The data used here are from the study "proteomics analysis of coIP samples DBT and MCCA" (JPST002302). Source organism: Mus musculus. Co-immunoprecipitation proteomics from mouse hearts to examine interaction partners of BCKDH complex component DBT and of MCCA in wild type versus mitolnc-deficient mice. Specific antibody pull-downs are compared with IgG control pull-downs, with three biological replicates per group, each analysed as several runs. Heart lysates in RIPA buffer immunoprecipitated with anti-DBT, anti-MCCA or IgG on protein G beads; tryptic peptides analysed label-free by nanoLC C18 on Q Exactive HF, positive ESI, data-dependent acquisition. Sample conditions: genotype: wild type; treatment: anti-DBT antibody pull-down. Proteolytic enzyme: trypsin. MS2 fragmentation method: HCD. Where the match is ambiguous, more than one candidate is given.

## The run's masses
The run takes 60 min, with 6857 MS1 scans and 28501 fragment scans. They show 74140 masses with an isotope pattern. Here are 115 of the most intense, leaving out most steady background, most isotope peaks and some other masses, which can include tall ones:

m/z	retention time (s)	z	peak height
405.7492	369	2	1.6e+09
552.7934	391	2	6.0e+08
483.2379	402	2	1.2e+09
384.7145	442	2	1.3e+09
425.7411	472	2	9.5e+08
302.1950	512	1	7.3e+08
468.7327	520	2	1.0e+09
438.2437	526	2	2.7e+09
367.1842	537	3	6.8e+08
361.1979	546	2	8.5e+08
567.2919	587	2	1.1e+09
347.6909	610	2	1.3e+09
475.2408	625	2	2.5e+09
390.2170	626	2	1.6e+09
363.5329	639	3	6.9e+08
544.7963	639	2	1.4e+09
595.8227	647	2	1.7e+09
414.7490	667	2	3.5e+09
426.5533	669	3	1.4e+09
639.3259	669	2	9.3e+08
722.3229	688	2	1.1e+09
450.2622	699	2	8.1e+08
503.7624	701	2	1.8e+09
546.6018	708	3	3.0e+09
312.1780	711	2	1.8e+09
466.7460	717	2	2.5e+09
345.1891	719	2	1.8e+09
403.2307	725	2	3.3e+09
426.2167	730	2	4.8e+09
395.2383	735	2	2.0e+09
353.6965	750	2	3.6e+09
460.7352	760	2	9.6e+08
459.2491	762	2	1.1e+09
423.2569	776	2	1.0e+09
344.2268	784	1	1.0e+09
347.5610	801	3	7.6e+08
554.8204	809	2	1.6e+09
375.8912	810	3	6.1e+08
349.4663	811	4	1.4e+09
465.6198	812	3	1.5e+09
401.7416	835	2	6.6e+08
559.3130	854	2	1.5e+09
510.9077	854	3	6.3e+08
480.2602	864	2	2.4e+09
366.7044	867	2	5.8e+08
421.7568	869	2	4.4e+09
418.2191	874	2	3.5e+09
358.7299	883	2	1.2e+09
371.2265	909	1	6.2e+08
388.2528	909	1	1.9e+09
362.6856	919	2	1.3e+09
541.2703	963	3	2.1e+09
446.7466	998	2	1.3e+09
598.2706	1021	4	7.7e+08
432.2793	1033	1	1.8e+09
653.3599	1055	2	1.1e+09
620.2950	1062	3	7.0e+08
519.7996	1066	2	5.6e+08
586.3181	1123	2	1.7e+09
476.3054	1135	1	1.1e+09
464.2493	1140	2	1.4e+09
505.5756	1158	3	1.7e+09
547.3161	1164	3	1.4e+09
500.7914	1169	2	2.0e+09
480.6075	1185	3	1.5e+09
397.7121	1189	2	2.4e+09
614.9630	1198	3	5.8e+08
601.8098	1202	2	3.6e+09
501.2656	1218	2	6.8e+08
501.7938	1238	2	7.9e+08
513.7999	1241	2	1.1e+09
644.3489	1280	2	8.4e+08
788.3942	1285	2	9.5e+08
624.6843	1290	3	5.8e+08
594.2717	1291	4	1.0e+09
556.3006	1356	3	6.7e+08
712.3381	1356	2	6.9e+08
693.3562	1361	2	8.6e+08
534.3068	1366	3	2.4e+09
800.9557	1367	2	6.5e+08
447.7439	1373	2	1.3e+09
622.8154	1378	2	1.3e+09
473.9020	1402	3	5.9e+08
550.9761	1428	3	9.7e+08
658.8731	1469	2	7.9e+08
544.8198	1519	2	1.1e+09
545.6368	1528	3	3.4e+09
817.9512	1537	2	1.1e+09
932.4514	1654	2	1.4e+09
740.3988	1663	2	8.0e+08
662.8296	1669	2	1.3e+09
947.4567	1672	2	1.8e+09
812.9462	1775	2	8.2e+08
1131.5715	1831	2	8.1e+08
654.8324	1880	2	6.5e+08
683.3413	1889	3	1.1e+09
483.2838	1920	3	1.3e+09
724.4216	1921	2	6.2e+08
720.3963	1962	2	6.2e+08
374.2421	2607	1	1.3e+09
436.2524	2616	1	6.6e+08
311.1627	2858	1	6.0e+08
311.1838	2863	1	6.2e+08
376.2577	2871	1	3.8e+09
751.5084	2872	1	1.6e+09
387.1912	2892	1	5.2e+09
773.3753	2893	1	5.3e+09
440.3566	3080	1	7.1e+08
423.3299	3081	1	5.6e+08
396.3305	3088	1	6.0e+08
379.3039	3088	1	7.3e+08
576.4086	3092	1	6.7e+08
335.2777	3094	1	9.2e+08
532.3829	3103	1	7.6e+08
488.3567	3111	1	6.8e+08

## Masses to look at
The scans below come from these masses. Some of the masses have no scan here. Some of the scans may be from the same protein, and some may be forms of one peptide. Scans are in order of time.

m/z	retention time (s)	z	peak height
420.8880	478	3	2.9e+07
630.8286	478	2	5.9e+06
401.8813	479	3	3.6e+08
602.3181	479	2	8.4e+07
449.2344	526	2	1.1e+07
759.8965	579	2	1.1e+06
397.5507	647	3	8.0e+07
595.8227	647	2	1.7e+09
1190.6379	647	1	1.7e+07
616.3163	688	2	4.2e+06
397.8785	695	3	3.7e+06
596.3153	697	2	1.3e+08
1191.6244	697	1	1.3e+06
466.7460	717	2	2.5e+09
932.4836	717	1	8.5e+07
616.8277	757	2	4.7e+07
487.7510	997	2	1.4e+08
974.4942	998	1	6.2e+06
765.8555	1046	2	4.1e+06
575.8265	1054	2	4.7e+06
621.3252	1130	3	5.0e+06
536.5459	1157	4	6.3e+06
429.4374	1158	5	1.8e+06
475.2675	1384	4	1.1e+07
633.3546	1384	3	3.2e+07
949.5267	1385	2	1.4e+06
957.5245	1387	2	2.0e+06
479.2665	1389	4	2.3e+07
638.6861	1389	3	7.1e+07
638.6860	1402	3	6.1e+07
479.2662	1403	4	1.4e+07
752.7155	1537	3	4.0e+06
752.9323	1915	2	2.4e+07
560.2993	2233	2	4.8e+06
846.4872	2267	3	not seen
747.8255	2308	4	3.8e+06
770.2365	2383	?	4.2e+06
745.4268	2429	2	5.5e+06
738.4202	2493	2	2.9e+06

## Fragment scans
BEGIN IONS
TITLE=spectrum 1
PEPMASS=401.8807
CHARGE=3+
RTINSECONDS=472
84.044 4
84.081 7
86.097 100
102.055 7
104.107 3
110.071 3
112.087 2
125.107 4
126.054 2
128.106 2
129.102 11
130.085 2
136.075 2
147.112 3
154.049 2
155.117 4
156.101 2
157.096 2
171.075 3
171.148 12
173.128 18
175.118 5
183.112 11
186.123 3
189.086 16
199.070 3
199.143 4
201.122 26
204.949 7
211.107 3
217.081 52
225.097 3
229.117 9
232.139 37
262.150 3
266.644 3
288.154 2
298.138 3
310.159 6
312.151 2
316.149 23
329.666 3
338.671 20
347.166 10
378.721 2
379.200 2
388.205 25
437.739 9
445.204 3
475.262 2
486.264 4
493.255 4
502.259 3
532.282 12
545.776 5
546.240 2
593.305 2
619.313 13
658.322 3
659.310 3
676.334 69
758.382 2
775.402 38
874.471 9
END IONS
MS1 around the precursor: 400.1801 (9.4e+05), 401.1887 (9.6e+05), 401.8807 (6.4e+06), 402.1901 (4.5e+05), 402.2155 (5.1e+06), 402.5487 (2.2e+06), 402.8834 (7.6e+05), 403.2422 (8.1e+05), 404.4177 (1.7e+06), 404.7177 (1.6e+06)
Sequences that fit:
1) LSEVVGSGKDGR - very strong, 99%
Fragment assignments: 84.04 (Imm-E-H2O), 84.08 (Imm-K-NH3), 86.10 (Imm-L/I), 102.06 (Imm-E), 112.09 (Imm-R-NH3), 129.10 (int(VG-CO)), 157.10 (int(VG)), 171.15 (int(VV-CO)), 173.13 (a2), 175.12 (y1), 183.11 (b2-H2O), 186.12 (int(GK)), 189.09 (int(SE-CO)), 199.07 (int(SE-H2O)), 199.14 (int(VV)), 201.12 (b2), 211.11 (int(EV-H2O)), 217.08 (int(SE)), 229.12 (int(EV)), 232.14 (y2), 266.64 (y5++), 298.14 (int(SEV-H2O)), 310.16 (y6++), 312.15 (b3-H2O), 316.15 (int(SEV)), 329.67 (y7-H2O++), 338.67 (y7++), 347.17 (y3), 379.20 (y8-H2O++), 388.21 (y8++), 437.74 (y9++), 475.26 (y4), 493.26 (y10-H2O++), 502.26 (y10++), 532.28 (y5), 545.78 (y11++), 619.31 (y6), 658.32 (y7-H2O), 659.31 (y7-NH3), 676.33 (y7), 758.38 (y8-NH3), 775.40 (y8), 874.47 (y9)

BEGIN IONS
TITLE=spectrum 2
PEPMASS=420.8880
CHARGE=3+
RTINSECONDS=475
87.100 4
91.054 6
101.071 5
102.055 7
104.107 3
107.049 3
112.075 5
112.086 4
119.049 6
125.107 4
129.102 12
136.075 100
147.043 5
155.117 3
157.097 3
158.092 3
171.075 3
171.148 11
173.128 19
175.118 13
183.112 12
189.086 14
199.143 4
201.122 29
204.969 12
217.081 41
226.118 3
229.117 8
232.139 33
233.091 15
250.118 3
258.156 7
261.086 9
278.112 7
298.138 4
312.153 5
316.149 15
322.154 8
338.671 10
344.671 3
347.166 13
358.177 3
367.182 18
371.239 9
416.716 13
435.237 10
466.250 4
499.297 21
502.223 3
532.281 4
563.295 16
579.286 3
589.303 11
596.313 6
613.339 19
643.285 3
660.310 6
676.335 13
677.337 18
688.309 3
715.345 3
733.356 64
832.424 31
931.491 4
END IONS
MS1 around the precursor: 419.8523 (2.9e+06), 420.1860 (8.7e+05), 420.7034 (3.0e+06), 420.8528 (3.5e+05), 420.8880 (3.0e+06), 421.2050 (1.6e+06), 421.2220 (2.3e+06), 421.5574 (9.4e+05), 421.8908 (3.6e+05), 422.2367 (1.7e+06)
Relative to scan 1, the neutral mass is about 57.02 Da heavier. Shared peaks include scan 1's b2, y1, y2 and y3. Shifted by that mass, divided by the ion's charge: that scan's y4 to 532.28, y5 to 589.30, y6 to 676.34, y6++ to 338.67, y7 to 733.36.
Sequences that fit:
1) LSEVVGSGK[Carbamidomethyl]DGR - strong, 90%
Fragment assignments: 102.06 (Imm-E), 112.09 (Imm-R-NH3), 129.10 (int(VG-CO)), 157.10 (int(VG)), 158.09 (y1-NH3), 171.15 (int(VV-CO)), 173.13 (a2), 175.12 (y1), 183.11 (b2-H2O), 189.09 (int(SE-CO)), 199.14 (int(VV)), 201.12 (b2), 217.08 (int(SE)), 229.12 (int(EV)), 232.14 (y2), 298.14 (int(SEV-H2O)), 312.15 (b3-H2O), 316.15 (int(SEV)), 338.67 (y6++), 347.17 (y3), 358.18 (y7-H2O++), 367.18 (y7++), 416.72 (y8++), 466.25 (y9++), 532.28 (y4), 589.30 (y5), 676.34 (y6), 715.35 (y7-H2O), 733.36 (y7), 832.42 (y8), 931.49 (y9)

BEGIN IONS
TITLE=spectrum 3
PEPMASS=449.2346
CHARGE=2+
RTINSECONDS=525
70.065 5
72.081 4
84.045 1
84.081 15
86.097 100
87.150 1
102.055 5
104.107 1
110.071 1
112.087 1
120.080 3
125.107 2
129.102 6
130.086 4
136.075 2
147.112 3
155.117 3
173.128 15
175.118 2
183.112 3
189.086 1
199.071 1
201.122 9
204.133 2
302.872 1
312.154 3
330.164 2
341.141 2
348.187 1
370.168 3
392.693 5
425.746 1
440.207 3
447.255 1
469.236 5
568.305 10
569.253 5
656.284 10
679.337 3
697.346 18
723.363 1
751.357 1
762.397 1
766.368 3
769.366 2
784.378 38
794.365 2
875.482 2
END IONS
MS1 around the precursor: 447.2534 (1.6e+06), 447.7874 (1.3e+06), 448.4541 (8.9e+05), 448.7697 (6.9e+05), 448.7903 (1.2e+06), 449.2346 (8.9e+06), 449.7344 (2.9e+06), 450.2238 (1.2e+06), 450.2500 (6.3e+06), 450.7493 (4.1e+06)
Sequences that fit: unknown

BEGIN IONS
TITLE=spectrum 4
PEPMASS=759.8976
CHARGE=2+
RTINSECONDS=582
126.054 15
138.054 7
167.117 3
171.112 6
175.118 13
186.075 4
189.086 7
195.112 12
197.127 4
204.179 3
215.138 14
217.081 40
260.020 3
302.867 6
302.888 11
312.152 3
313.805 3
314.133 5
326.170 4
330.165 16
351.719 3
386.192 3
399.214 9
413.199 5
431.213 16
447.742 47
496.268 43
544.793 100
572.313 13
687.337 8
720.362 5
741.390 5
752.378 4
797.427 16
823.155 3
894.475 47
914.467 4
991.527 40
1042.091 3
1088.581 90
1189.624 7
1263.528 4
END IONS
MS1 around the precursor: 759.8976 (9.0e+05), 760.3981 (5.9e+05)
Sequences that fit:
1) SEITPPPPQPK[Carbamidomethyl]DR - moderate, 70%
2) none of these - very weak, 30%
Fragment assignments: 167.12 (int(PP-CO)), 175.12 (y1), 189.09 (a2), 195.11 (int(PP)), 197.13 (int(IT-H2O)), 215.14 (int(IT)), 217.08 (b2), 312.15 (b3-H2O), 330.17 (b3), 399.21 (y6++), 413.20 (b4-H2O), 431.21 (b4), 447.74 (y7++), 496.27 (y8++), 544.79 (y9++), 572.31 (y4), 720.36 (int(PPQPK[Carbamidomethyl]D)), 797.43 (y6), 894.48 (y7), 991.53 (y8), 1088.58 (y9), 1189.62 (y10)

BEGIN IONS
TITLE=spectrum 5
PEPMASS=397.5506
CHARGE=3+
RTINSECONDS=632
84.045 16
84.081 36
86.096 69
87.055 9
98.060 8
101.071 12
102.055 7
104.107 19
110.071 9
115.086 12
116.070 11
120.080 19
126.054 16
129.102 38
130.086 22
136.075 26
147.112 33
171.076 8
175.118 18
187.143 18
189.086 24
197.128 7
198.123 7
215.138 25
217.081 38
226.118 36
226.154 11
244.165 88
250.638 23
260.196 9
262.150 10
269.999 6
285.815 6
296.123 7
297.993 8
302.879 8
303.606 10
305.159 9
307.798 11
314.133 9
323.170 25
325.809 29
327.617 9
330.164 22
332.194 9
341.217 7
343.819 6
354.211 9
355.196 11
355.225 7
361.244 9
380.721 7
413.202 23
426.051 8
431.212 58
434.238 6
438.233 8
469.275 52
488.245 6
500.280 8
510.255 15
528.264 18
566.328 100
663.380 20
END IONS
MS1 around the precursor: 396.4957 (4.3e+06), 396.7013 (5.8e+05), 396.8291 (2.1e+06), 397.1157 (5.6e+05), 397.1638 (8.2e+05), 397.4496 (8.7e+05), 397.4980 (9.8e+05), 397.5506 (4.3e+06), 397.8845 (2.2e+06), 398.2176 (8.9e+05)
Sequences that fit:
1) SEITPPPPQPK - very strong, 99%
Fragment assignments: 84.05 (Imm-E-H2O), 84.08 (Imm-K-NH3), 86.10 (Imm-L/I), 101.07 (Imm-Q), 102.06 (Imm-E), 129.10 (y1-H2O), 130.09 (y1-NH3), 147.11 (y1), 187.14 (int(IT-CO)), 189.09 (a2), 197.13 (int(IT-H2O)), 198.12 (int(PQ-CO)), 215.14 (int(IT)), 217.08 (b2), 226.12 (int(PQ)), 226.15 (y2-H2O), 244.17 (y2), 323.17 (int(PPQ)), 330.16 (b3), 332.19 (y6++), 354.21 (y3-H2O), 355.20 (y3-NH3), 380.72 (y7++), 413.20 (b4-H2O), 431.21 (b4), 469.28 (y4), 510.26 (b5-H2O), 528.26 (b5), 566.33 (y5), 663.38 (y6)

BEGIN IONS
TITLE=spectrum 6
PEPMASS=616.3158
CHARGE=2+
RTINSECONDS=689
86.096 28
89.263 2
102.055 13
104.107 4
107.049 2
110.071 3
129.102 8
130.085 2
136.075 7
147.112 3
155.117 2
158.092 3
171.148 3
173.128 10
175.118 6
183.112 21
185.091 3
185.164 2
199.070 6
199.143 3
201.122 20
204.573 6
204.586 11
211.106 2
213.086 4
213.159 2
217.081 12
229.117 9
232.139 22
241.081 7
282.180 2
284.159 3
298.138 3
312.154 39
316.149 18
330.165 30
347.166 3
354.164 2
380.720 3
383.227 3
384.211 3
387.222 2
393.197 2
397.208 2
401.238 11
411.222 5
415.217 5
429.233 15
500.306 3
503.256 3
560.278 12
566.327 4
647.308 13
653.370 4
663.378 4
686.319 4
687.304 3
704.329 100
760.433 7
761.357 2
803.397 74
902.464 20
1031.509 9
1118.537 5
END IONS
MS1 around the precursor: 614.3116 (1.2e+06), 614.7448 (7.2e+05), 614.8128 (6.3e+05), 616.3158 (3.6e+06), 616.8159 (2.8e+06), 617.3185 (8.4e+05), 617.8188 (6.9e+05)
Relative to scan 1, this peptide measures about 28.00 Da heavier. Recurring here: that scan's b2, y1, y2 and y3. Shifted by that mass: that scan's y4 to 503.26, y5 to 560.28, y6 to 647.31, y7 to 704.33, y8 to 803.40.
Sequences that fit:
1) LSEVVGSGK[Formyl]DGR - strong, 90%
Fragment assignments: 86.10 (Imm-L/I), 102.06 (Imm-E), 158.09 (y1-NH3), 171.15 (int(VV-CO)), 173.13 (a2), 175.12 (y1), 183.11 (b2-H2O), 199.07 (int(SE-H2O)), 199.14 (int(VV)), 201.12 (b2), 211.11 (int(EV-H2O)), 217.08 (int(SE)), 229.12 (int(EV)), 232.14 (y2), 298.14 (int(SEV-H2O)), 312.15 (b3-H2O), 316.15 (int(SEV)), 330.17 (b3), 347.17 (y3), 393.20 (y8-H2O++), 401.24 (a4), 411.22 (b4-H2O), 415.22 (int(SEVV)), 429.23 (b4), 503.26 (y4), 560.28 (y5), 647.31 (y6), 686.32 (y7-H2O), 687.30 (y7-NH3), 704.33 (y7), 803.40 (y8), 902.46 (y9), 1031.51 (y10), 1118.54 (y11)

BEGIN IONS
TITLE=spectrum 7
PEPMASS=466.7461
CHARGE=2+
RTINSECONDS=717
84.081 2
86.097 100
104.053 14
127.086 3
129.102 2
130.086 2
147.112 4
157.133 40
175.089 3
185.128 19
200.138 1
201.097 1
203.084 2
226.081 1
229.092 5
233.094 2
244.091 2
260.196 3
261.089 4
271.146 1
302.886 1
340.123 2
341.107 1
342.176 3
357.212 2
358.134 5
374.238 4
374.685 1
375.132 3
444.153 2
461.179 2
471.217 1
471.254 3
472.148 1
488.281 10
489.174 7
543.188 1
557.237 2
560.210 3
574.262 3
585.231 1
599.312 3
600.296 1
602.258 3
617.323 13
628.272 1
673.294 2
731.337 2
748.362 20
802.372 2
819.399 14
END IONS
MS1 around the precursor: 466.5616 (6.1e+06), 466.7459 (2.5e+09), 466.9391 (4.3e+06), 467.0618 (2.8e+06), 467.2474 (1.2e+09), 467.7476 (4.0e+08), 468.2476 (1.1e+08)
Sequences that fit:
1) LAMENNIK - very strong, 99%
Fragment assignments: 84.08 (Imm-K-NH3), 86.10 (Imm-L/I), 104.05 (Imm-M), 129.10 (y1-H2O), 130.09 (y1-NH3), 147.11 (y1), 157.13 (a2), 175.09 (int(AM-CO)), 185.13 (b2), 201.10 (int(NN-CO)), 203.08 (int(AM)), 226.08 (int(EN-H2O)), 229.09 (int(NN)), 233.09 (int(ME-CO)), 244.09 (int(EN)), 260.20 (y2), 261.09 (int(ME)), 340.12 (int(ENN-H2O)), 342.18 (int(NNI)), 357.21 (y3-NH3), 358.13 (int(ENN)), 374.24 (y3), 374.69 (y6++), 375.13 (int(MEN)), 471.22 (int(ENNI)), 471.25 (y4-NH3), 488.28 (y4), 489.17 (int(MENN)), 599.31 (y5-H2O), 600.30 (y5-NH3), 617.32 (y5), 673.29 (b6), 731.34 (y6-NH3), 748.36 (y6), 802.37 (y7-NH3), 819.40 (y7)

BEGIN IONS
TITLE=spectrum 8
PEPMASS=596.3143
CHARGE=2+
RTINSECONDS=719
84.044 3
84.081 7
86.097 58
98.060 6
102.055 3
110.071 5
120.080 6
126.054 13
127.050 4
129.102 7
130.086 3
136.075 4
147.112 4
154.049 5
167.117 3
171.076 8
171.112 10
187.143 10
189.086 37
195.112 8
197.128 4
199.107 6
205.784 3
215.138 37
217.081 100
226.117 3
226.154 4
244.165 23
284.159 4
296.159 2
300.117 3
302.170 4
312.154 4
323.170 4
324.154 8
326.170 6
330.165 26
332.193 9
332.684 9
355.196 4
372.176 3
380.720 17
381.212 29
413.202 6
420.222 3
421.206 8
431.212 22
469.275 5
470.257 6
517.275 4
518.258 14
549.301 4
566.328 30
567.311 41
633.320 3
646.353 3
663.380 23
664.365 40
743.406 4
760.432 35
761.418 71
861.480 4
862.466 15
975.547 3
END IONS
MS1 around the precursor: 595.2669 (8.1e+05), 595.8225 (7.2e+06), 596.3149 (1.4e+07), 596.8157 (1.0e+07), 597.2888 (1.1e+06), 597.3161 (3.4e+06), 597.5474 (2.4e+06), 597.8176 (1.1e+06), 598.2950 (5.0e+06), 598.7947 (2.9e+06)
Compared with scan 5, the neutral mass is about 0.98 Da heavier. Shared peaks include scan 5's b2, b3, b4, y1 and y2. Shifted by that mass, divided by the ion's charge: scan 5's y4 to 470.26, y5 to 567.31, y6 to 664.37, y6++ to 332.68, y7++ to 381.21.
Sequences that fit:
1) SEITPPPPQ[Deamidated]PK - strong, 90%
Fragment assignments: 84.04 (Imm-E-H2O), 84.08 (Imm-K-NH3), 86.10 (Imm-L/I), 102.06 (Imm-E), 129.10 (y1-H2O), 130.09 (y1-NH3), 147.11 (y1), 167.12 (int(PP-CO)), 171.11 (int(TP-CO)), 187.14 (int(IT-CO)), 189.09 (a2), 195.11 (int(PP)), 197.13 (int(IT-H2O)), 199.11 (int(TP)), 215.14 (int(IT)), 217.08 (b2), 226.15 (y2-H2O), 244.17 (y2), 284.16 (y5++), 296.16 (int(TPP)), 302.17 (a3), 312.15 (b3-H2O), 324.15 (int(PPQ[Deamidated])), 330.17 (b3), 332.68 (y6++), 355.20 (y3-H2O), 381.21 (y7++), 413.20 (b4-H2O), 421.21 (int(PPPQ[Deamidated])), 431.21 (b4), 470.26 (y4), 518.26 (int(PPPPQ[Deamidated])), 567.31 (y5), 664.37 (y6), 761.42 (y7), 862.47 (y8), 975.55 (y9)

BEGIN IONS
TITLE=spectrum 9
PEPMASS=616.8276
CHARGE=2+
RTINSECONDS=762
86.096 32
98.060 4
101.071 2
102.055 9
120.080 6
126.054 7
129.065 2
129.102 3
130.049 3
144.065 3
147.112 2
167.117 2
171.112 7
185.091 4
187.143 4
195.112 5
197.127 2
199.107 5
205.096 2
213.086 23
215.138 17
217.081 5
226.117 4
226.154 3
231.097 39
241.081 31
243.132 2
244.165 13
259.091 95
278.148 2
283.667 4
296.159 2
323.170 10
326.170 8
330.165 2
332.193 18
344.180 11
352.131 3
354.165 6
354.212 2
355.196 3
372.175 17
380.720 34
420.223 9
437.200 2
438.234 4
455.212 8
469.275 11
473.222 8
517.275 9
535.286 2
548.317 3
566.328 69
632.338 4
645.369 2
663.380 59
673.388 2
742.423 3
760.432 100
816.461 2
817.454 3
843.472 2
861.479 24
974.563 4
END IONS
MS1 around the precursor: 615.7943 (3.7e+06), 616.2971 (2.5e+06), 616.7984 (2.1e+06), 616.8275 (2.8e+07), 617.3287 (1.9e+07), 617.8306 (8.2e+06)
Relative to scan 5, the neutral mass is about 42.01 Da heavier. The peaks in common include that scan's y1, y2, y4, y5, y6, y6++ and y7++. Moved by the same mass: that scan's b2 to 259.09, b3 to 372.18, b4 to 473.22.
Sequences that fit:
1) [Acetyl]-SEITPPPPQPK - strong, 90%
Fragment assignments: 86.10 (Imm-L/I), 101.07 (Imm-Q), 102.06 (a1), 129.10 (y1-H2O), 130.05 (b1), 147.11 (y1), 167.12 (int(PP-CO)), 171.11 (int(TP-CO)), 187.14 (int(IT-CO)), 195.11 (int(PP)), 197.13 (int(IT-H2O)), 199.11 (int(TP)), 215.14 (int(IT)), 226.12 (int(PQ)), 226.15 (y2-H2O), 231.10 (a2), 241.08 (b2-H2O), 243.13 (int(EI)), 244.17 (y2), 259.09 (b2), 278.15 (int(TPP-H2O)), 283.67 (y5++), 296.16 (int(TPP)), 323.17 (int(PPQ)), 332.19 (y6++), 344.18 (a3), 354.17 (b3-H2O), 354.21 (y3-H2O), 355.20 (y3-NH3), 372.18 (b3), 380.72 (y7++), 420.22 (int(PPPQ)), 455.21 (b4-H2O), 469.28 (y4), 473.22 (b4), 517.28 (int(PPPPQ)), 566.33 (y5), 663.38 (y6), 760.43 (y7), 843.47 (y8-H2O), 861.48 (y8), 974.56 (y9)

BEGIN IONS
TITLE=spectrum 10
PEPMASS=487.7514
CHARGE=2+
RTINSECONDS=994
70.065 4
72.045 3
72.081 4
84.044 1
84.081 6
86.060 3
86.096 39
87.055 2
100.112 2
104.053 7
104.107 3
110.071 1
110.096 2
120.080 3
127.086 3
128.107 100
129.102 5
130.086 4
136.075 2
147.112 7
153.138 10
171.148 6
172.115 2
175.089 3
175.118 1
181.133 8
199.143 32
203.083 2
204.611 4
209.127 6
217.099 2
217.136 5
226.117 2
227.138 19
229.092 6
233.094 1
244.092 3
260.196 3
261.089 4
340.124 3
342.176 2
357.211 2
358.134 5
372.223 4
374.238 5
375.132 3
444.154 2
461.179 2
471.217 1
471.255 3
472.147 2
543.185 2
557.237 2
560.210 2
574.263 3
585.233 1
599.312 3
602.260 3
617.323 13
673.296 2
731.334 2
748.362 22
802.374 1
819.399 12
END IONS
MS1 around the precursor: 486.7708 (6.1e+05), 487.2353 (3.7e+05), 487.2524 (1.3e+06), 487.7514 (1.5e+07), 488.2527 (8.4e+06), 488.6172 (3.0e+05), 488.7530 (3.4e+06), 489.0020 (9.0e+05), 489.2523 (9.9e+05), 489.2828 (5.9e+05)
Against scan 7, the neutral mass is about 42.01 Da heavier. The peaks in common include scan 7's y1, y2, y3, y5, y6 and y7. Moved by the same mass: that scan's b2 to 227.14.
Sequences that fit:
1) [Acetyl]-LAMENNIK - strong, 85%
2) none of these - very weak, 15%
Fragment assignments: 84.04 (Imm-E-H2O), 84.08 (Imm-K-NH3), 86.10 (Imm-L/I), 87.06 (Imm-N), 104.05 (Imm-M), 128.11 (a1), 129.10 (y1-H2O), 130.09 (y1-NH3), 147.11 (y1), 175.09 (int(AM-CO)), 199.14 (a2), 203.08 (int(AM)), 209.13 (b2-H2O), 227.14 (b2), 229.09 (int(NN)), 233.09 (int(ME-CO)), 244.09 (int(EN)), 260.20 (y2), 261.09 (int(ME)), 340.12 (int(ENN-H2O)), 342.18 (int(NNI)), 357.21 (y3-NH3), 358.13 (int(ENN)), 374.24 (y3), 375.13 (int(MEN)), 471.22 (int(ENNI)), 471.26 (y4-NH3), 599.31 (y5-H2O), 617.32 (y5), 731.33 (y6-NH3), 748.36 (y6), 802.37 (y7-NH3), 819.40 (y7)

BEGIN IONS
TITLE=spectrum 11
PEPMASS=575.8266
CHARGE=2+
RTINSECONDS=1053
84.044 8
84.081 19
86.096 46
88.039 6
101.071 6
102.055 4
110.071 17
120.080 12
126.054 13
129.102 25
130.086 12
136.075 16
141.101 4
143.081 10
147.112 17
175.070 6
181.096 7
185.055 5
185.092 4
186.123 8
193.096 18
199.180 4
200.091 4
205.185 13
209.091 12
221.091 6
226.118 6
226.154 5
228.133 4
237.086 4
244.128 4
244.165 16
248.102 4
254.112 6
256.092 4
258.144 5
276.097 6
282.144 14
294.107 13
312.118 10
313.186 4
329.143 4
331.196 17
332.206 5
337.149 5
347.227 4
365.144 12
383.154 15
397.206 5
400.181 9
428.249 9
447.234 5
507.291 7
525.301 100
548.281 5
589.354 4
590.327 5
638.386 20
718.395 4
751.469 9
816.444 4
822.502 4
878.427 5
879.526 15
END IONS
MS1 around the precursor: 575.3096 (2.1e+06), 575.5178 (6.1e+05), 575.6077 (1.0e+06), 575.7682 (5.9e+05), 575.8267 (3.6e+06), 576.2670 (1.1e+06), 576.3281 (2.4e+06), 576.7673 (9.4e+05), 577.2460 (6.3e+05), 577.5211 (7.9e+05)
Sequences that fit:
1) [Acetyl]-QTGAILPPSPK - strong, 85%
2) none of these - very weak, 15%
Fragment assignments: 84.04 (Imm-Q-NH3), 84.08 (Imm-K-NH3), 86.10 (Imm-L/I), 101.07 (Imm-Q), 129.10 (y1-H2O), 130.09 (y1-NH3), 143.08 (a1), 147.11 (y1), 185.09 (int(PS)), 226.15 (y2-H2O), 244.13 (a2), 244.17 (y2), 254.11 (b2-H2O), 282.14 (int(PPS)), 312.12 (b3-NH3), 313.19 (y3-H2O), 329.14 (b3), 331.20 (y3), 383.15 (b4-NH3), 400.18 (b4), 428.25 (y4), 507.29 (y5-H2O), 525.30 (y5), 638.39 (y6), 751.47 (y7), 822.50 (y8), 879.53 (y9)

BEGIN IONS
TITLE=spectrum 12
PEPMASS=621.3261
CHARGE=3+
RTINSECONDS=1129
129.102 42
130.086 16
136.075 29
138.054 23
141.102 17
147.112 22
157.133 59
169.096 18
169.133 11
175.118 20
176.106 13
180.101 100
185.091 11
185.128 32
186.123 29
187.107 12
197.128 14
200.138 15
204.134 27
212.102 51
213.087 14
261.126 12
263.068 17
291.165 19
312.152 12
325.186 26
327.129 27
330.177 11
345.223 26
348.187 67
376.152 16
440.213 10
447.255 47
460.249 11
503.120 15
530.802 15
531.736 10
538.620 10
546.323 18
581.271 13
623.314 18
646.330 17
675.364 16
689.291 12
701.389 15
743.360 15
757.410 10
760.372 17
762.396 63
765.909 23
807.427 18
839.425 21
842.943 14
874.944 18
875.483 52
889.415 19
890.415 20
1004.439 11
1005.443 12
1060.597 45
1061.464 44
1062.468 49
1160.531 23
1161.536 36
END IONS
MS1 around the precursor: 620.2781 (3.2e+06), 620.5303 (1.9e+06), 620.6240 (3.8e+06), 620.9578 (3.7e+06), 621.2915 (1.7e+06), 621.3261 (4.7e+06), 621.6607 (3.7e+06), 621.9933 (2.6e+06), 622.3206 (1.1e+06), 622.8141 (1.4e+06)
Relative to scan 7, this peptide measures about 929.48 Da heavier. Shared peaks include that scan's b2 and y1. Moved by the same mass, divided by the ion's charge: that scan's y6++ to 839.43 (y15++ here).
Sequences that fit:
1) LAM[Oxidation]ENNIK[Carbamidomethyl]LSEVVGSGK - strong, 90%
Fragment assignments: 129.10 (y1-H2O), 130.09 (y1-NH3), 147.11 (y1), 157.13 (a2), 185.13 (b2), 186.12 (y2-H2O), 187.11 (y2-NH3), 204.13 (y2), 291.17 (y3), 330.18 (y4-H2O), 348.19 (y4), 447.26 (y5), 530.80 (y10++), 546.32 (y6), 675.36 (y7), 689.29 (b6), 701.39 (y13++), 762.40 (y8), 765.91 (y14++), 807.43 (y15-CH4SO++), 839.43 (y15++), 842.94 (y16-CH4SO++), 874.94 (y16++), 875.48 (y9), 1060.60 (y10)

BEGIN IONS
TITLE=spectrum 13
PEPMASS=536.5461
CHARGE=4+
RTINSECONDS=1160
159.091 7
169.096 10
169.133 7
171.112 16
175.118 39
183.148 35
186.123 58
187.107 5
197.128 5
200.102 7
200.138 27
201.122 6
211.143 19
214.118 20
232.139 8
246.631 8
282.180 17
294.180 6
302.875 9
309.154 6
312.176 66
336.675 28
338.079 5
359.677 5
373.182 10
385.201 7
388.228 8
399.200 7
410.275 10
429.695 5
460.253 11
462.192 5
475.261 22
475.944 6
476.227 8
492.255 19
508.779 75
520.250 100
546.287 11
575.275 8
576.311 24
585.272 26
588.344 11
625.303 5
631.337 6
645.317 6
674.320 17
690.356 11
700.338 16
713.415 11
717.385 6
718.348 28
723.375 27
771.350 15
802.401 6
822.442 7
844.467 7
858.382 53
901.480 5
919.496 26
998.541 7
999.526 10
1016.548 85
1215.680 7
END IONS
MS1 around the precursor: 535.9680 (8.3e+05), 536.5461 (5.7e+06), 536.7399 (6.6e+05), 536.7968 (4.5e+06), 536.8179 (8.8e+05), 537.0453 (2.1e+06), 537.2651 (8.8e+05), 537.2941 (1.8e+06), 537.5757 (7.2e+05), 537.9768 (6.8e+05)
Sequences that fit:
1) DRTFPTPIAKPPVFTGKDR - very strong, 99%
Fragment assignments: 159.09 (y4+++), 169.13 (int(PV-CO)), 175.12 (y1), 183.15 (int(PI-CO)), 186.12 (int(GK)), 197.13 (int(PV)), 200.14 (int(AK)), 211.14 (int(PI)), 282.18 (int(PIA)), 294.18 (int(PPV)), 309.15 (b5++), 359.68 (b6++), 373.18 (b3), 399.20 (b7-H2O++), 410.28 (int(PIAK)), 460.25 (y8++), 475.26 (y4), 475.94 (y13+++), 492.26 (a4), 508.78 (y9++), 520.25 (b4), 576.31 (y5), 690.36 (a6), 700.34 (b6-H2O), 713.42 (y13++), 718.35 (b6), 723.38 (y6), 822.44 (y7), 901.48 (y8-H2O), 919.50 (y8), 998.54 (y9-H2O), 999.53 (b9), 1016.55 (y9), 1215.68 (y11)

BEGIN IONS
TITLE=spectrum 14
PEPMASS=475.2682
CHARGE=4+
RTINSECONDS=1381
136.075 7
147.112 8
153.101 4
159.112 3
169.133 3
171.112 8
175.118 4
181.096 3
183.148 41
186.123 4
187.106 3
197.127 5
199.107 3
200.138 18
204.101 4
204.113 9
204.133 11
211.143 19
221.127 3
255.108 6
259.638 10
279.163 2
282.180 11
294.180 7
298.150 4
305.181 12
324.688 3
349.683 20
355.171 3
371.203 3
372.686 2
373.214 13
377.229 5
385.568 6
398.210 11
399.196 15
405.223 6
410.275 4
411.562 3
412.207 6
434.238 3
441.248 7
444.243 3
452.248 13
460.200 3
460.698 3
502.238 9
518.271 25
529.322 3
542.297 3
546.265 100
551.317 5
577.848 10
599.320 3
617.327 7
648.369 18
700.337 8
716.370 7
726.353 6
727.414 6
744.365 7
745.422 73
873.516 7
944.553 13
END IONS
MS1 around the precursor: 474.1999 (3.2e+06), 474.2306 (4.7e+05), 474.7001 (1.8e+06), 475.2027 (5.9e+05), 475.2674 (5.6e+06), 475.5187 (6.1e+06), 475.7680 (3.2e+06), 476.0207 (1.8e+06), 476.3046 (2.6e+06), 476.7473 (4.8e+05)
Sequences that fit:
1) [Delta:H(2)C(2)]-DRTFPTPIAKPPVFTGK - strong, 85%
2) none of these - very weak, 15%
Fragment assignments: 147.11 (y1), 169.13 (int(PV-CO)), 171.11 (int(PT-CO)), 181.10 (int(PT-H2O)), 183.15 (int(PI-CO)), 186.12 (y2-H2O), 187.11 (y2-NH3), 197.13 (int(PV)), 199.11 (int(PT)), 200.14 (int(AK)), 204.13 (y2), 211.14 (int(PI)), 282.18 (int(PIA)), 294.18 (int(PPV)), 298.15 (b2), 305.18 (y3), 324.69 (y6++), 371.20 (a3), 372.69 (b6++), 373.21 (y7++), 385.57 (y11+++), 399.20 (b3), 405.22 (int(RTF)), 410.28 (int(PIAK)), 412.21 (b7-H2O++), 434.24 (y4-H2O), 441.25 (int(PPVF)), 452.25 (y4), 518.27 (a4), 529.32 (y10++), 542.30 (int(PPVFT)), 546.27 (b4), 551.32 (y5), 577.85 (y11++), 599.32 (int(PPVFTG)), 617.33 (b11-NH3++), 648.37 (y6), 716.37 (a6), 726.35 (b6-H2O), 727.41 (y7-H2O), 744.37 (b6), 745.42 (y7), 873.52 (y8), 944.55 (y9)

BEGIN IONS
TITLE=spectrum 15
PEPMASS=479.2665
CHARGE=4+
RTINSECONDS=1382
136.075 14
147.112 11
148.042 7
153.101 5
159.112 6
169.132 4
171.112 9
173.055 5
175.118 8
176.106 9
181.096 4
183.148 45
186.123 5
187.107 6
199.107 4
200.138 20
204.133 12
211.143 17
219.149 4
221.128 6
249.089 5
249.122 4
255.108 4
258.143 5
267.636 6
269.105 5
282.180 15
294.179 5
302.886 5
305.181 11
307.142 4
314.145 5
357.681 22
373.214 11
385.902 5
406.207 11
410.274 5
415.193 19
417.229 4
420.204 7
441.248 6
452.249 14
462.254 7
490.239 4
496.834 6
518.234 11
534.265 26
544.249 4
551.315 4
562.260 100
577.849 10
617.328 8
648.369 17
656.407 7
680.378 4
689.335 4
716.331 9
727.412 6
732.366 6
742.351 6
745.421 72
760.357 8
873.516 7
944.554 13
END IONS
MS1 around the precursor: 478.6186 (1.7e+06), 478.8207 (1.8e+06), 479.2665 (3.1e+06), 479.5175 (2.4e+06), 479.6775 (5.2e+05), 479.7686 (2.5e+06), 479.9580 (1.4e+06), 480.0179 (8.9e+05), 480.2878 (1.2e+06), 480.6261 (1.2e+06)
Relative to scan 14, this peptide measures about 15.99 Da heavier. Recurring here: scan 14's y4, y5, y6, y7, y7++, y8, y9 and y11++. Moved by the same mass: that scan's b2 to 314.15, b3 to 415.19, b4 to 562.26, b6 to 760.36.
Sequences that fit:
1) [Acetyl]-DRTFPTPIAKPPVFTGK - strong, 85%
2) none of these - very weak, 15%
Fragment assignments: 147.11 (y1), 171.11 (int(PT-CO)), 181.10 (int(PT-H2O)), 183.15 (int(PI-CO)), 186.12 (y2-H2O), 187.11 (y2-NH3), 199.11 (int(PT)), 200.14 (int(AK)), 204.13 (y2), 211.14 (int(PI)), 221.13 (int(TF-CO)), 249.12 (int(TF)), 282.18 (int(PIA)), 294.18 (int(PPV)), 305.18 (y3), 314.15 (b2), 373.21 (y7++), 410.27 (int(PIAK)), 415.19 (b3), 420.20 (b7-H2O++), 441.25 (int(PPVF)), 452.25 (y4), 534.27 (a4), 544.25 (b4-H2O), 551.32 (y5), 562.26 (b4), 577.85 (y11++), 648.37 (y6), 727.41 (y7-H2O), 732.37 (a6), 742.35 (b6-H2O), 745.42 (y7), 760.36 (b6), 873.52 (y8), 944.55 (y9)

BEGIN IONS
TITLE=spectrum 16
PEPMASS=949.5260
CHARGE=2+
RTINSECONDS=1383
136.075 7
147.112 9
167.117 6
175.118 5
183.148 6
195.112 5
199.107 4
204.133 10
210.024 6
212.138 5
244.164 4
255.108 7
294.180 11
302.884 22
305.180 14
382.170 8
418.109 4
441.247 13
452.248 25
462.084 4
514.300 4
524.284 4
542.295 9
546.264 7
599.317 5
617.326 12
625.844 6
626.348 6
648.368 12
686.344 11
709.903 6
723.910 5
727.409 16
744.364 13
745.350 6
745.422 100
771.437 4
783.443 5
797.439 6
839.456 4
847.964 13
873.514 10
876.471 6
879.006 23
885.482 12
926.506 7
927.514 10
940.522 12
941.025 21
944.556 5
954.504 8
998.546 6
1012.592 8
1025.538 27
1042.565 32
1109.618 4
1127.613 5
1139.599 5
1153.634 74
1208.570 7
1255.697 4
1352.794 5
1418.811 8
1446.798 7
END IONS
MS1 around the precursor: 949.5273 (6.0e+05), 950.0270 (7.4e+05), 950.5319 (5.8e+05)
The same neutral mass as scan 14, at another charge and at about the same time. Shared peaks include scan 14's y1, y2, y3, y4, y6, y7, y8 and y9.
Sequences that fit:
1) [Delta:H(2)C(2)]-DRTFPTPIAKPPVFTGK - weak, 55%
2) none of these - weak, 45%
Fragment assignments: 147.11 (y1), 167.12 (int(PP-CO)), 195.11 (int(PP)), 199.11 (int(PT)), 204.13 (y2), 294.18 (int(PPV)), 305.18 (y3), 382.17 (b3-NH3), 441.25 (int(PPVF)), 452.25 (y4), 542.30 (int(PPVFT)), 546.26 (b4), 599.32 (int(PPVFTG)), 617.33 (b11-NH3++), 625.84 (b11++), 626.35 (b11++ iso1), 648.37 (y6), 723.91 (b13++), 727.41 (y7-H2O), 744.36 (b6), 745.42 (y7), 797.44 (b14++), 839.46 (b15-NH3++), 847.96 (b15++), 873.51 (y8), 876.47 (b16++), 879.01 (y16++), 926.51 (a8), 940.52 (precursor-H2O++), 941.03 (precursor-H2O++ iso1), 944.56 (y9), 954.50 (b8), 1025.54 (b9), 1153.63 (b10), 1352.79 (y13), 1418.81 (a13), 1446.80 (b13)

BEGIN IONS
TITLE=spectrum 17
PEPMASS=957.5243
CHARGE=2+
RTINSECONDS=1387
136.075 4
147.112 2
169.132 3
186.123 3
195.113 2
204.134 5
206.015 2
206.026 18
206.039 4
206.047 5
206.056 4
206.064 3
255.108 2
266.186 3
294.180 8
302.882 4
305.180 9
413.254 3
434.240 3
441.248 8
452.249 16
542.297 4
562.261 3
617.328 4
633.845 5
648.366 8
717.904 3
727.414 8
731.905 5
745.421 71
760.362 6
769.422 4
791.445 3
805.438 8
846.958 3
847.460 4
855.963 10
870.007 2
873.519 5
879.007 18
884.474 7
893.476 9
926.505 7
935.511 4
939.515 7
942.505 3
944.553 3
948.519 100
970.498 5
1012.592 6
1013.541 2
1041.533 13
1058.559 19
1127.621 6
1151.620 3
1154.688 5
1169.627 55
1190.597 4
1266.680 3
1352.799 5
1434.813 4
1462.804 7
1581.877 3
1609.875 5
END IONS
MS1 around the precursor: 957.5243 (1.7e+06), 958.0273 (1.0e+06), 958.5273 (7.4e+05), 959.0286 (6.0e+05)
Sequences that fit:
1) [Acetyl]-DRTFPTPIAKPPVFTGK - very weak, 30%
2) none of these - moderate, 70%
Fragment assignments: 147.11 (y1), 186.12 (y2-H2O), 195.11 (int(PP)), 204.13 (y2), 294.18 (int(PPV)), 305.18 (y3), 434.24 (y4-H2O), 441.25 (int(PPVF)), 452.25 (y4), 542.30 (int(PPVFT)), 562.26 (b4), 633.85 (b11++), 648.37 (y6), 727.41 (y7-H2O), 731.91 (b13++), 745.42 (y7), 760.36 (b6), 805.44 (b14++), 846.96 (b15-H2O++), 847.46 (b15-H2O++ iso1), 855.96 (b15++), 870.01 (y16-H2O++), 873.52 (y8), 879.01 (y16++), 884.47 (b16++), 942.51 (a8), 944.55 (y9), 948.52 (precursor-H2O++), 970.50 (b8), 1013.54 (a9), 1041.53 (b9), 1151.62 (b10-H2O), 1154.69 (y11), 1169.63 (b10), 1266.68 (b11), 1352.80 (y13), 1434.81 (a13), 1462.80 (b13), 1581.88 (a14), 1609.88 (b14)

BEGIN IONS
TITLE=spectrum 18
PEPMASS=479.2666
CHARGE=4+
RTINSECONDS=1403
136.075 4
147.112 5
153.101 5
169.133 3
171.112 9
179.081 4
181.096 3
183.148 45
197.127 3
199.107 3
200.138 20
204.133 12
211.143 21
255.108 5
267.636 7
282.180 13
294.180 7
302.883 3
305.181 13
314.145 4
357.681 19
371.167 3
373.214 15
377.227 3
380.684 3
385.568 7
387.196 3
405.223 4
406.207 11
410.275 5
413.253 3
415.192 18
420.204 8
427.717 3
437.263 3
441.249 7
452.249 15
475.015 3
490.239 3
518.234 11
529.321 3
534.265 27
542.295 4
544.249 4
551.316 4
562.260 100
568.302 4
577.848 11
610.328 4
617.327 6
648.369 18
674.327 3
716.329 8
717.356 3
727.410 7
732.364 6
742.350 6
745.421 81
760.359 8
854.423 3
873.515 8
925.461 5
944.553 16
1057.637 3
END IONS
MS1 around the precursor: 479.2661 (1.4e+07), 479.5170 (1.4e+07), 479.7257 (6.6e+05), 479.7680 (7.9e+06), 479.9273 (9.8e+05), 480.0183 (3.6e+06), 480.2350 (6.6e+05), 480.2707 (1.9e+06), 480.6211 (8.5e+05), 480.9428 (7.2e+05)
Same precursor as scan 15 and at about the same time. The peaks in common include that scan's y4, y5, y6, y7, y7++, y8, y9 and y11++.
Sequences that fit:
1) [Acetyl]-DRTFPTPIAKPPVFTGK - strong, 85%
2) none of these - very weak, 15%
Fragment assignments: 147.11 (y1), 169.13 (int(PV-CO)), 171.11 (int(PT-CO)), 181.10 (int(PT-H2O)), 183.15 (int(PI-CO)), 197.13 (int(PV)), 199.11 (int(PT)), 200.14 (int(AK)), 204.13 (y2), 211.14 (int(PI)), 282.18 (int(PIA)), 294.18 (int(PPV)), 305.18 (y3), 314.15 (b2), 373.21 (y7++), 380.68 (b6++), 385.57 (y11+++), 387.20 (a3), 405.22 (int(RTF)), 410.28 (int(PIAK)), 415.19 (b3), 420.20 (b7-H2O++), 437.26 (y8++), 441.25 (int(PPVF)), 452.25 (y4), 529.32 (y10++), 534.27 (a4), 542.30 (int(PPVFT)), 544.25 (b4-H2O), 551.32 (y5), 562.26 (b4), 577.85 (y11++), 648.37 (y6), 727.41 (y7-H2O), 732.36 (a6), 742.35 (b6-H2O), 745.42 (y7), 760.36 (b6), 873.52 (y8), 944.55 (y9), 1057.64 (y10)

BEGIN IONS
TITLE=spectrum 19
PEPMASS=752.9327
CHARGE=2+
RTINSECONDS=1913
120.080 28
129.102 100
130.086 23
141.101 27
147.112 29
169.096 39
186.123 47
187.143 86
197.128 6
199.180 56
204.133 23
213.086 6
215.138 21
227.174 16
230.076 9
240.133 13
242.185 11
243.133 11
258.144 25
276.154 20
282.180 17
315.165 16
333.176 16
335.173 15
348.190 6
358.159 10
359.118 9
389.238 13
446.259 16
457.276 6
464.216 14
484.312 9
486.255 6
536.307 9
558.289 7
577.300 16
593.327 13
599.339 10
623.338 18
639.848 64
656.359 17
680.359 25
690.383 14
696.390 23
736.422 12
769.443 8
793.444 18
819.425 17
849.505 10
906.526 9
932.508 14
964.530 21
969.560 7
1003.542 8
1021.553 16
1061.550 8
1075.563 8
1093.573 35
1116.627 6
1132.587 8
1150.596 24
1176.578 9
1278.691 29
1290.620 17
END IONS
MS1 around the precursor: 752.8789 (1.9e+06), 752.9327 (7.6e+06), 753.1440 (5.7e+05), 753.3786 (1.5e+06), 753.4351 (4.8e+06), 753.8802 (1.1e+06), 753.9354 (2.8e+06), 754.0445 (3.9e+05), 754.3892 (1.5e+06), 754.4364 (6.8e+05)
Sequences that fit:
1) ILKED[Carbamidomethyl]ILSFLEK - weak, 40%
2) ILK[Carbamidomethyl]EDILSFLEK - very weak, 20%
3) none of these - weak, 40%
Localization is not certain.
Fragment assignments (first sequence): 120.08 (Imm-F), 129.10 (y1-H2O), 130.09 (y1-NH3), 147.11 (y1), 199.18 (a2), 227.17 (b2), 258.14 (y2-H2O), 276.15 (y2), 348.19 (int(LSF)), 389.24 (y3), 484.31 (b4), 486.26 (int(D[Carbamidomethyl]ILS)), 536.31 (y4), 623.34 (y5), 639.85 (y10++), 656.36 (b5), 696.39 (y11++), 736.42 (y6), 769.44 (b6), 849.51 (y7), 969.56 (b8), 1003.54 (y8-H2O), 1021.55 (y8), 1116.63 (b9), 1132.59 (y9-H2O), 1150.60 (y9), 1278.69 (y10)

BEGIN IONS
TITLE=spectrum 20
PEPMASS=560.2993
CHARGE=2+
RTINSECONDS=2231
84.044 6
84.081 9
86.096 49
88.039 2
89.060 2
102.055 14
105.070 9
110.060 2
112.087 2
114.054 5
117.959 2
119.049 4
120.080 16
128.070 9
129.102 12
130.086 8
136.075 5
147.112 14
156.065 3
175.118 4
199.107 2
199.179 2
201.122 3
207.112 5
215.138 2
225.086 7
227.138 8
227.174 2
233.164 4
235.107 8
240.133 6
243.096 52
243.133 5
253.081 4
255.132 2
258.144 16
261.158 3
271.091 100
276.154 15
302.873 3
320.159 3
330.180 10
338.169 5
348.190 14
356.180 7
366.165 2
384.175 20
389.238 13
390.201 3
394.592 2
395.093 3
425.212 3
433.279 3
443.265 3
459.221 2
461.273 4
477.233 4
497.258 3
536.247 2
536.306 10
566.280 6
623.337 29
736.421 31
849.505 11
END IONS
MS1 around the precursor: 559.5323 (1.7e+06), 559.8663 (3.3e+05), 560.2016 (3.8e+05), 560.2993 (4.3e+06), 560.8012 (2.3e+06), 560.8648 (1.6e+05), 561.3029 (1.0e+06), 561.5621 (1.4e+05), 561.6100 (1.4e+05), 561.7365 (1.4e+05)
Sequences that fit:
1) [Delta:H(2)C(2)]-EDILSFLEK - strong, 90%
Fragment assignments: 84.04 (Imm-E-H2O), 84.08 (Imm-K-NH3), 86.10 (Imm-L/I), 88.04 (Imm-D), 102.06 (Imm-E), 120.08 (Imm-F), 128.07 (a1), 129.10 (y1-H2O), 130.09 (y1-NH3), 147.11 (y1), 156.07 (b1), 199.18 (int(IL-CO)), 201.12 (int(LS)), 207.11 (int(SF-CO)), 215.14 (int(LE-CO)), 227.17 (int(IL)), 233.16 (int(FL-CO)), 235.11 (int(SF)), 243.10 (a2), 243.13 (int(LE)), 253.08 (b2-H2O), 258.14 (y2-H2O), 261.16 (int(FL)), 271.09 (b2), 276.15 (y2), 330.18 (int(LSF-H2O)), 348.19 (int(LSF)), 356.18 (a3), 366.17 (b3-H2O), 384.18 (b3), 389.24 (y3), 390.20 (int(FLE)), 461.27 (int(ILSF)), 477.23 (int(SFLE)), 497.26 (b4), 536.31 (y4), 566.28 (b5-H2O), 623.34 (y5), 736.42 (y6), 849.51 (y7)

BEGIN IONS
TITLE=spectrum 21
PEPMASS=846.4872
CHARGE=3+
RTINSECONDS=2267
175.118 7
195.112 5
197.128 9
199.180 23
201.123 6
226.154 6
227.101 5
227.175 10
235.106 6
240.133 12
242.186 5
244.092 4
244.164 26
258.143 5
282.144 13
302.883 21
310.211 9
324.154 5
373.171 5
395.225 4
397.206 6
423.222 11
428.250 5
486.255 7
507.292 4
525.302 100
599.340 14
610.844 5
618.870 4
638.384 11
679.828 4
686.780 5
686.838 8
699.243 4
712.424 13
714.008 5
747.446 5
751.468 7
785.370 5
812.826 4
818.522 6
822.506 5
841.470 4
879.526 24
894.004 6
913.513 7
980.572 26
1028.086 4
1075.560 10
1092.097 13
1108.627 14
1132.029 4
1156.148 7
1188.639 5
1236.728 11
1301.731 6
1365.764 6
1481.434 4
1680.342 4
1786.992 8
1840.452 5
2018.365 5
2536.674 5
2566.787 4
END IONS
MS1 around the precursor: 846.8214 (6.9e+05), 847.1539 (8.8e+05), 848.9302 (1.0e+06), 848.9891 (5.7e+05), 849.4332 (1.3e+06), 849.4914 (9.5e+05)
Relative to scan 11, this peptide measures about 1386.80 Da heavier. The peaks in common include that scan's y2, y4, y5, y6, y7, y8 and y9. Shifted by that mass: scan 11's b4 to 1786.99 (b16 here).
Sequences that fit:
1) ILKEDILSFLEKQTGAILPPSPK - very strong, 99%
Fragment assignments: 195.11 (int(PP)), 199.18 (a2), 201.12 (int(LS)), 226.15 (y2-H2O), 227.18 (b2), 235.11 (int(SF)), 240.13 (int(KE-H2O)), 242.19 (int(LK)), 244.16 (y2), 258.14 (int(KE)), 282.14 (int(PPS)), 373.17 (int(KED)), 395.23 (int(LPPS)), 428.25 (y4), 486.26 (int(LKED)), 507.29 (y5-H2O), 525.30 (y5), 599.34 (b5), 618.87 (y12++), 638.38 (y6), 712.42 (b6), 751.47 (y7), 822.51 (y8), 879.53 (y9), 894.00 (b16++), 913.51 (y17++), 980.57 (y10), 1092.10 (y20++), 1108.63 (y11), 1156.15 (y21++), 1236.73 (y12), 1301.73 (b11), 1365.76 (y13), 1786.99 (b16)

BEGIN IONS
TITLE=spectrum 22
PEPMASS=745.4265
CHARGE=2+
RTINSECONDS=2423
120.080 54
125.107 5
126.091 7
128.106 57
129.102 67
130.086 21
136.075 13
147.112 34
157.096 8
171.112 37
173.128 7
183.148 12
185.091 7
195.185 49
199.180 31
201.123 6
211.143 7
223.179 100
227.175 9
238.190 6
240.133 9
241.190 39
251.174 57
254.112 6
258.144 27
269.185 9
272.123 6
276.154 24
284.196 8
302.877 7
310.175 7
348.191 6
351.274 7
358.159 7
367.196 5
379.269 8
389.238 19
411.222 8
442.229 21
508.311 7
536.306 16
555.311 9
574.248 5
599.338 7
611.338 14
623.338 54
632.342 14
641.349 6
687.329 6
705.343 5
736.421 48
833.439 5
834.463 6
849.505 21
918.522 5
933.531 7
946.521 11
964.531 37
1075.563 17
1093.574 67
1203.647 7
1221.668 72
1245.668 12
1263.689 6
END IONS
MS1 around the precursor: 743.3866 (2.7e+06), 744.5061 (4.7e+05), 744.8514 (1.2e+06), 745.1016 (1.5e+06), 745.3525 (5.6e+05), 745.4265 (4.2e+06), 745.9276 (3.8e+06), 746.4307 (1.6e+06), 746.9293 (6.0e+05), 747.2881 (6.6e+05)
Compared with scan 20, the neutral mass is about 370.25 Da heavier. Shared peaks include that scan's y1, y2, y3, y4, y5, y6 and y7. Moved by the same mass: scan 20's b2 to 641.35 (b5 here).
Sequences that fit:
1) [Acetyl]-ILKEDILSFLEK - moderate, 75%
2) ILK[Acetyl]EDILSFLEK - very weak, 5%
3) none of these - very weak, 20%
Localization is not certain.
Fragment assignments (first sequence): 120.08 (Imm-F), 128.11 (a1), 129.10 (y1-H2O), 130.09 (y1-NH3), 147.11 (y1), 173.13 (int(LS-CO)), 199.18 (int(IL-CO)), 201.12 (int(LS)), 227.18 (int(IL)), 241.19 (a2), 251.17 (b2-H2O), 258.14 (y2-H2O), 269.19 (b2), 276.15 (y2), 348.19 (int(LSF)), 358.16 (int(EDI)), 379.27 (b3-H2O), 389.24 (y3), 508.31 (b4-H2O), 536.31 (y4), 599.34 (b10-NH3++), 611.34 (y10++), 623.34 (y5), 641.35 (b5), 736.42 (y6), 849.51 (y7), 946.52 (y8-H2O), 964.53 (y8), 1075.56 (y9-H2O), 1093.57 (y9), 1203.65 (y10-H2O), 1221.67 (y10)

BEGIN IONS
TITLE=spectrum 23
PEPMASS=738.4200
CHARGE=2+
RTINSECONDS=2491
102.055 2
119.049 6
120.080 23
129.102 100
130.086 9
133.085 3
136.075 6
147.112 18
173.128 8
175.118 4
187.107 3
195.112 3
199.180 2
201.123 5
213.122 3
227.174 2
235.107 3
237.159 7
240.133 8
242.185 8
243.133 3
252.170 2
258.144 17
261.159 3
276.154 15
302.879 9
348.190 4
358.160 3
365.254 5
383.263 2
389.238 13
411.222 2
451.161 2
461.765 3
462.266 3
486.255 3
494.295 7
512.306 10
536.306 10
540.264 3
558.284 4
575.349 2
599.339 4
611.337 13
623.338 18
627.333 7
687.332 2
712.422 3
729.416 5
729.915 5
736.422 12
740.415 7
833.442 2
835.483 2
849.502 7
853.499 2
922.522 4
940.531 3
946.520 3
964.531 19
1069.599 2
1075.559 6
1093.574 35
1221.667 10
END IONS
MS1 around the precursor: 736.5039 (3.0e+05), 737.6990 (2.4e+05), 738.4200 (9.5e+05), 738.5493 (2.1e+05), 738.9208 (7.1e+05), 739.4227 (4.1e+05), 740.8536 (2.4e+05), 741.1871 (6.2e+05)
Relative to scan 20, the neutral mass is about 356.24 Da heavier. The peaks in common include scan 20's y1, y2, y3, y4, y5, y6 and y7. Moved by the same mass: scan 20's b1 to 512.31 (b4 here), b2 to 627.33 (b5 here), b3 to 740.42 (b6 here), b4 to 853.50 (b7 here).
Sequences that fit:
1) [Formyl]-ILKEDILSFLEK - strong, 85%
2) none of these - very weak, 15%
Fragment assignments: 102.06 (Imm-E), 120.08 (Imm-F), 129.10 (y1-H2O), 130.09 (y1-NH3), 147.11 (y1), 173.13 (int(LS-CO)), 201.12 (int(LS)), 227.17 (a2), 235.11 (int(SF)), 237.16 (b2-H2O), 242.19 (int(LK)), 243.13 (int(LE)), 258.14 (y2-H2O), 261.16 (int(FL)), 276.15 (y2), 348.19 (int(LSF)), 358.16 (int(EDI)), 365.25 (b3-H2O), 383.26 (b3), 389.24 (y3), 461.77 (b8-H2O++), 462.27 (b8-H2O++ iso1), 486.26 (int(LKED)), 494.30 (b4-H2O), 512.31 (b4), 536.31 (y4), 599.34 (a5), 611.34 (y10++), 623.34 (y5), 627.33 (b5), 712.42 (a6), 729.42 (precursor-H2O++), 729.92 (precursor-H2O++ iso1), 736.42 (y6), 740.42 (b6), 835.48 (b7-H2O), 849.50 (y7), 853.50 (b7), 922.52 (b8-H2O), 940.53 (b8), 946.52 (y8-H2O), 964.53 (y8), 1075.56 (y9-H2O), 1093.57 (y9), 1221.67 (y10)

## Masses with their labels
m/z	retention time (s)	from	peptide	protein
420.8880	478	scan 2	LSEVVGSGK[Carbamidomethyl]DGR	Dbt
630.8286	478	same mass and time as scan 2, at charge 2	LSEVVGSGK[Carbamidomethyl]DGR	Dbt
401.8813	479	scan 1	LSEVVGSGKDGR	Dbt
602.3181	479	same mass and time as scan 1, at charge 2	LSEVVGSGKDGR	Dbt
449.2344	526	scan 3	unknown	-
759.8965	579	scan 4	SEITPPPPQPK[Carbamidomethyl]DR (uncertain)	Dbt, if the peptide is right
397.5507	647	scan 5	SEITPPPPQPK	Dbt
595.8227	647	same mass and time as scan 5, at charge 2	SEITPPPPQPK	Dbt
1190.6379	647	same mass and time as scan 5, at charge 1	SEITPPPPQPK	Dbt
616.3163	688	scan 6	LSEVVGSGK[Formyl]DGR	Dbt
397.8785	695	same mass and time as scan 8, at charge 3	SEITPPPPQ[Deamidated]PK	Dbt
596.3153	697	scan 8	SEITPPPPQ[Deamidated]PK	Dbt
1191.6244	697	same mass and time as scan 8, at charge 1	SEITPPPPQ[Deamidated]PK	Dbt
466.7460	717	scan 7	LAMENNIK	Dbt
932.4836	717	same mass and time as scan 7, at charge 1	LAMENNIK	Dbt
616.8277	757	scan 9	[Acetyl]-SEITPPPPQPK	Dbt
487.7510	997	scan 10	[Acetyl]-LAMENNIK	Dbt
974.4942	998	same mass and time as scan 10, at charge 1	[Acetyl]-LAMENNIK	Dbt
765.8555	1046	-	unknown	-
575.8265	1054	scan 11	[Acetyl]-QTGAILPPSPK	Dbt
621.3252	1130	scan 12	LAM[Oxidation]ENNIK[Carbamidomethyl]LSEVVGSGK	Dbt
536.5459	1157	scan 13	DRTFPTPIAKPPVFTGKDR	Dbt
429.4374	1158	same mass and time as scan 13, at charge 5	DRTFPTPIAKPPVFTGKDR	Dbt
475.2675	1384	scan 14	[Delta:H(2)C(2)]-DRTFPTPIAKPPVFTGK	Dbt
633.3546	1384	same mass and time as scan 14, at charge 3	[Delta:H(2)C(2)]-DRTFPTPIAKPPVFTGK	Dbt
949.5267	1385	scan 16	[Delta:H(2)C(2)]-DRTFPTPIAKPPVFTGK (uncertain)	Dbt, if the peptide is right
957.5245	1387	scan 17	[Acetyl]-DRTFPTPIAKPPVFTGK (only a guess)	Dbt, if the peptide is right
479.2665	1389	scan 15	[Acetyl]-DRTFPTPIAKPPVFTGK	Dbt
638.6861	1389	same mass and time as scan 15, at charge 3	[Acetyl]-DRTFPTPIAKPPVFTGK	Dbt
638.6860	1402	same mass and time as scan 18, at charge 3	[Acetyl]-DRTFPTPIAKPPVFTGK	Dbt
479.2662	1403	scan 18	[Acetyl]-DRTFPTPIAKPPVFTGK	Dbt
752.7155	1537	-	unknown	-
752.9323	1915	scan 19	ILKED[Carbamidomethyl]ILSFLEK (only a guess)	Dbt, if the peptide is right
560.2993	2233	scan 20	[Delta:H(2)C(2)]-EDILSFLEK	Dbt
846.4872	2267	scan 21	ILKEDILSFLEKQTGAILPPSPK	Dbt
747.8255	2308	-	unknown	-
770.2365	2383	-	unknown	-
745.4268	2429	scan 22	[Acetyl]-ILKEDILSFLEK (uncertain)	Dbt, if the peptide is right
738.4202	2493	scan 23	[Formyl]-ILKEDILSFLEK	Dbt

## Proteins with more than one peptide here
- Scans 1, 2, 5, 6, 7, 8, 9, 10, 11, 12, 13, 14, 15, 18, 20, 21 and 23: 10 peptides of Lipoamide acyltransferase component of branched-chain alpha-keto acid dehydrogenase complex, mitochondrial (Dbt, P53395). These scans cover residues 180-252 of its 482 residues. Scans 4, 16, 17, 19 and 22 may belong here too.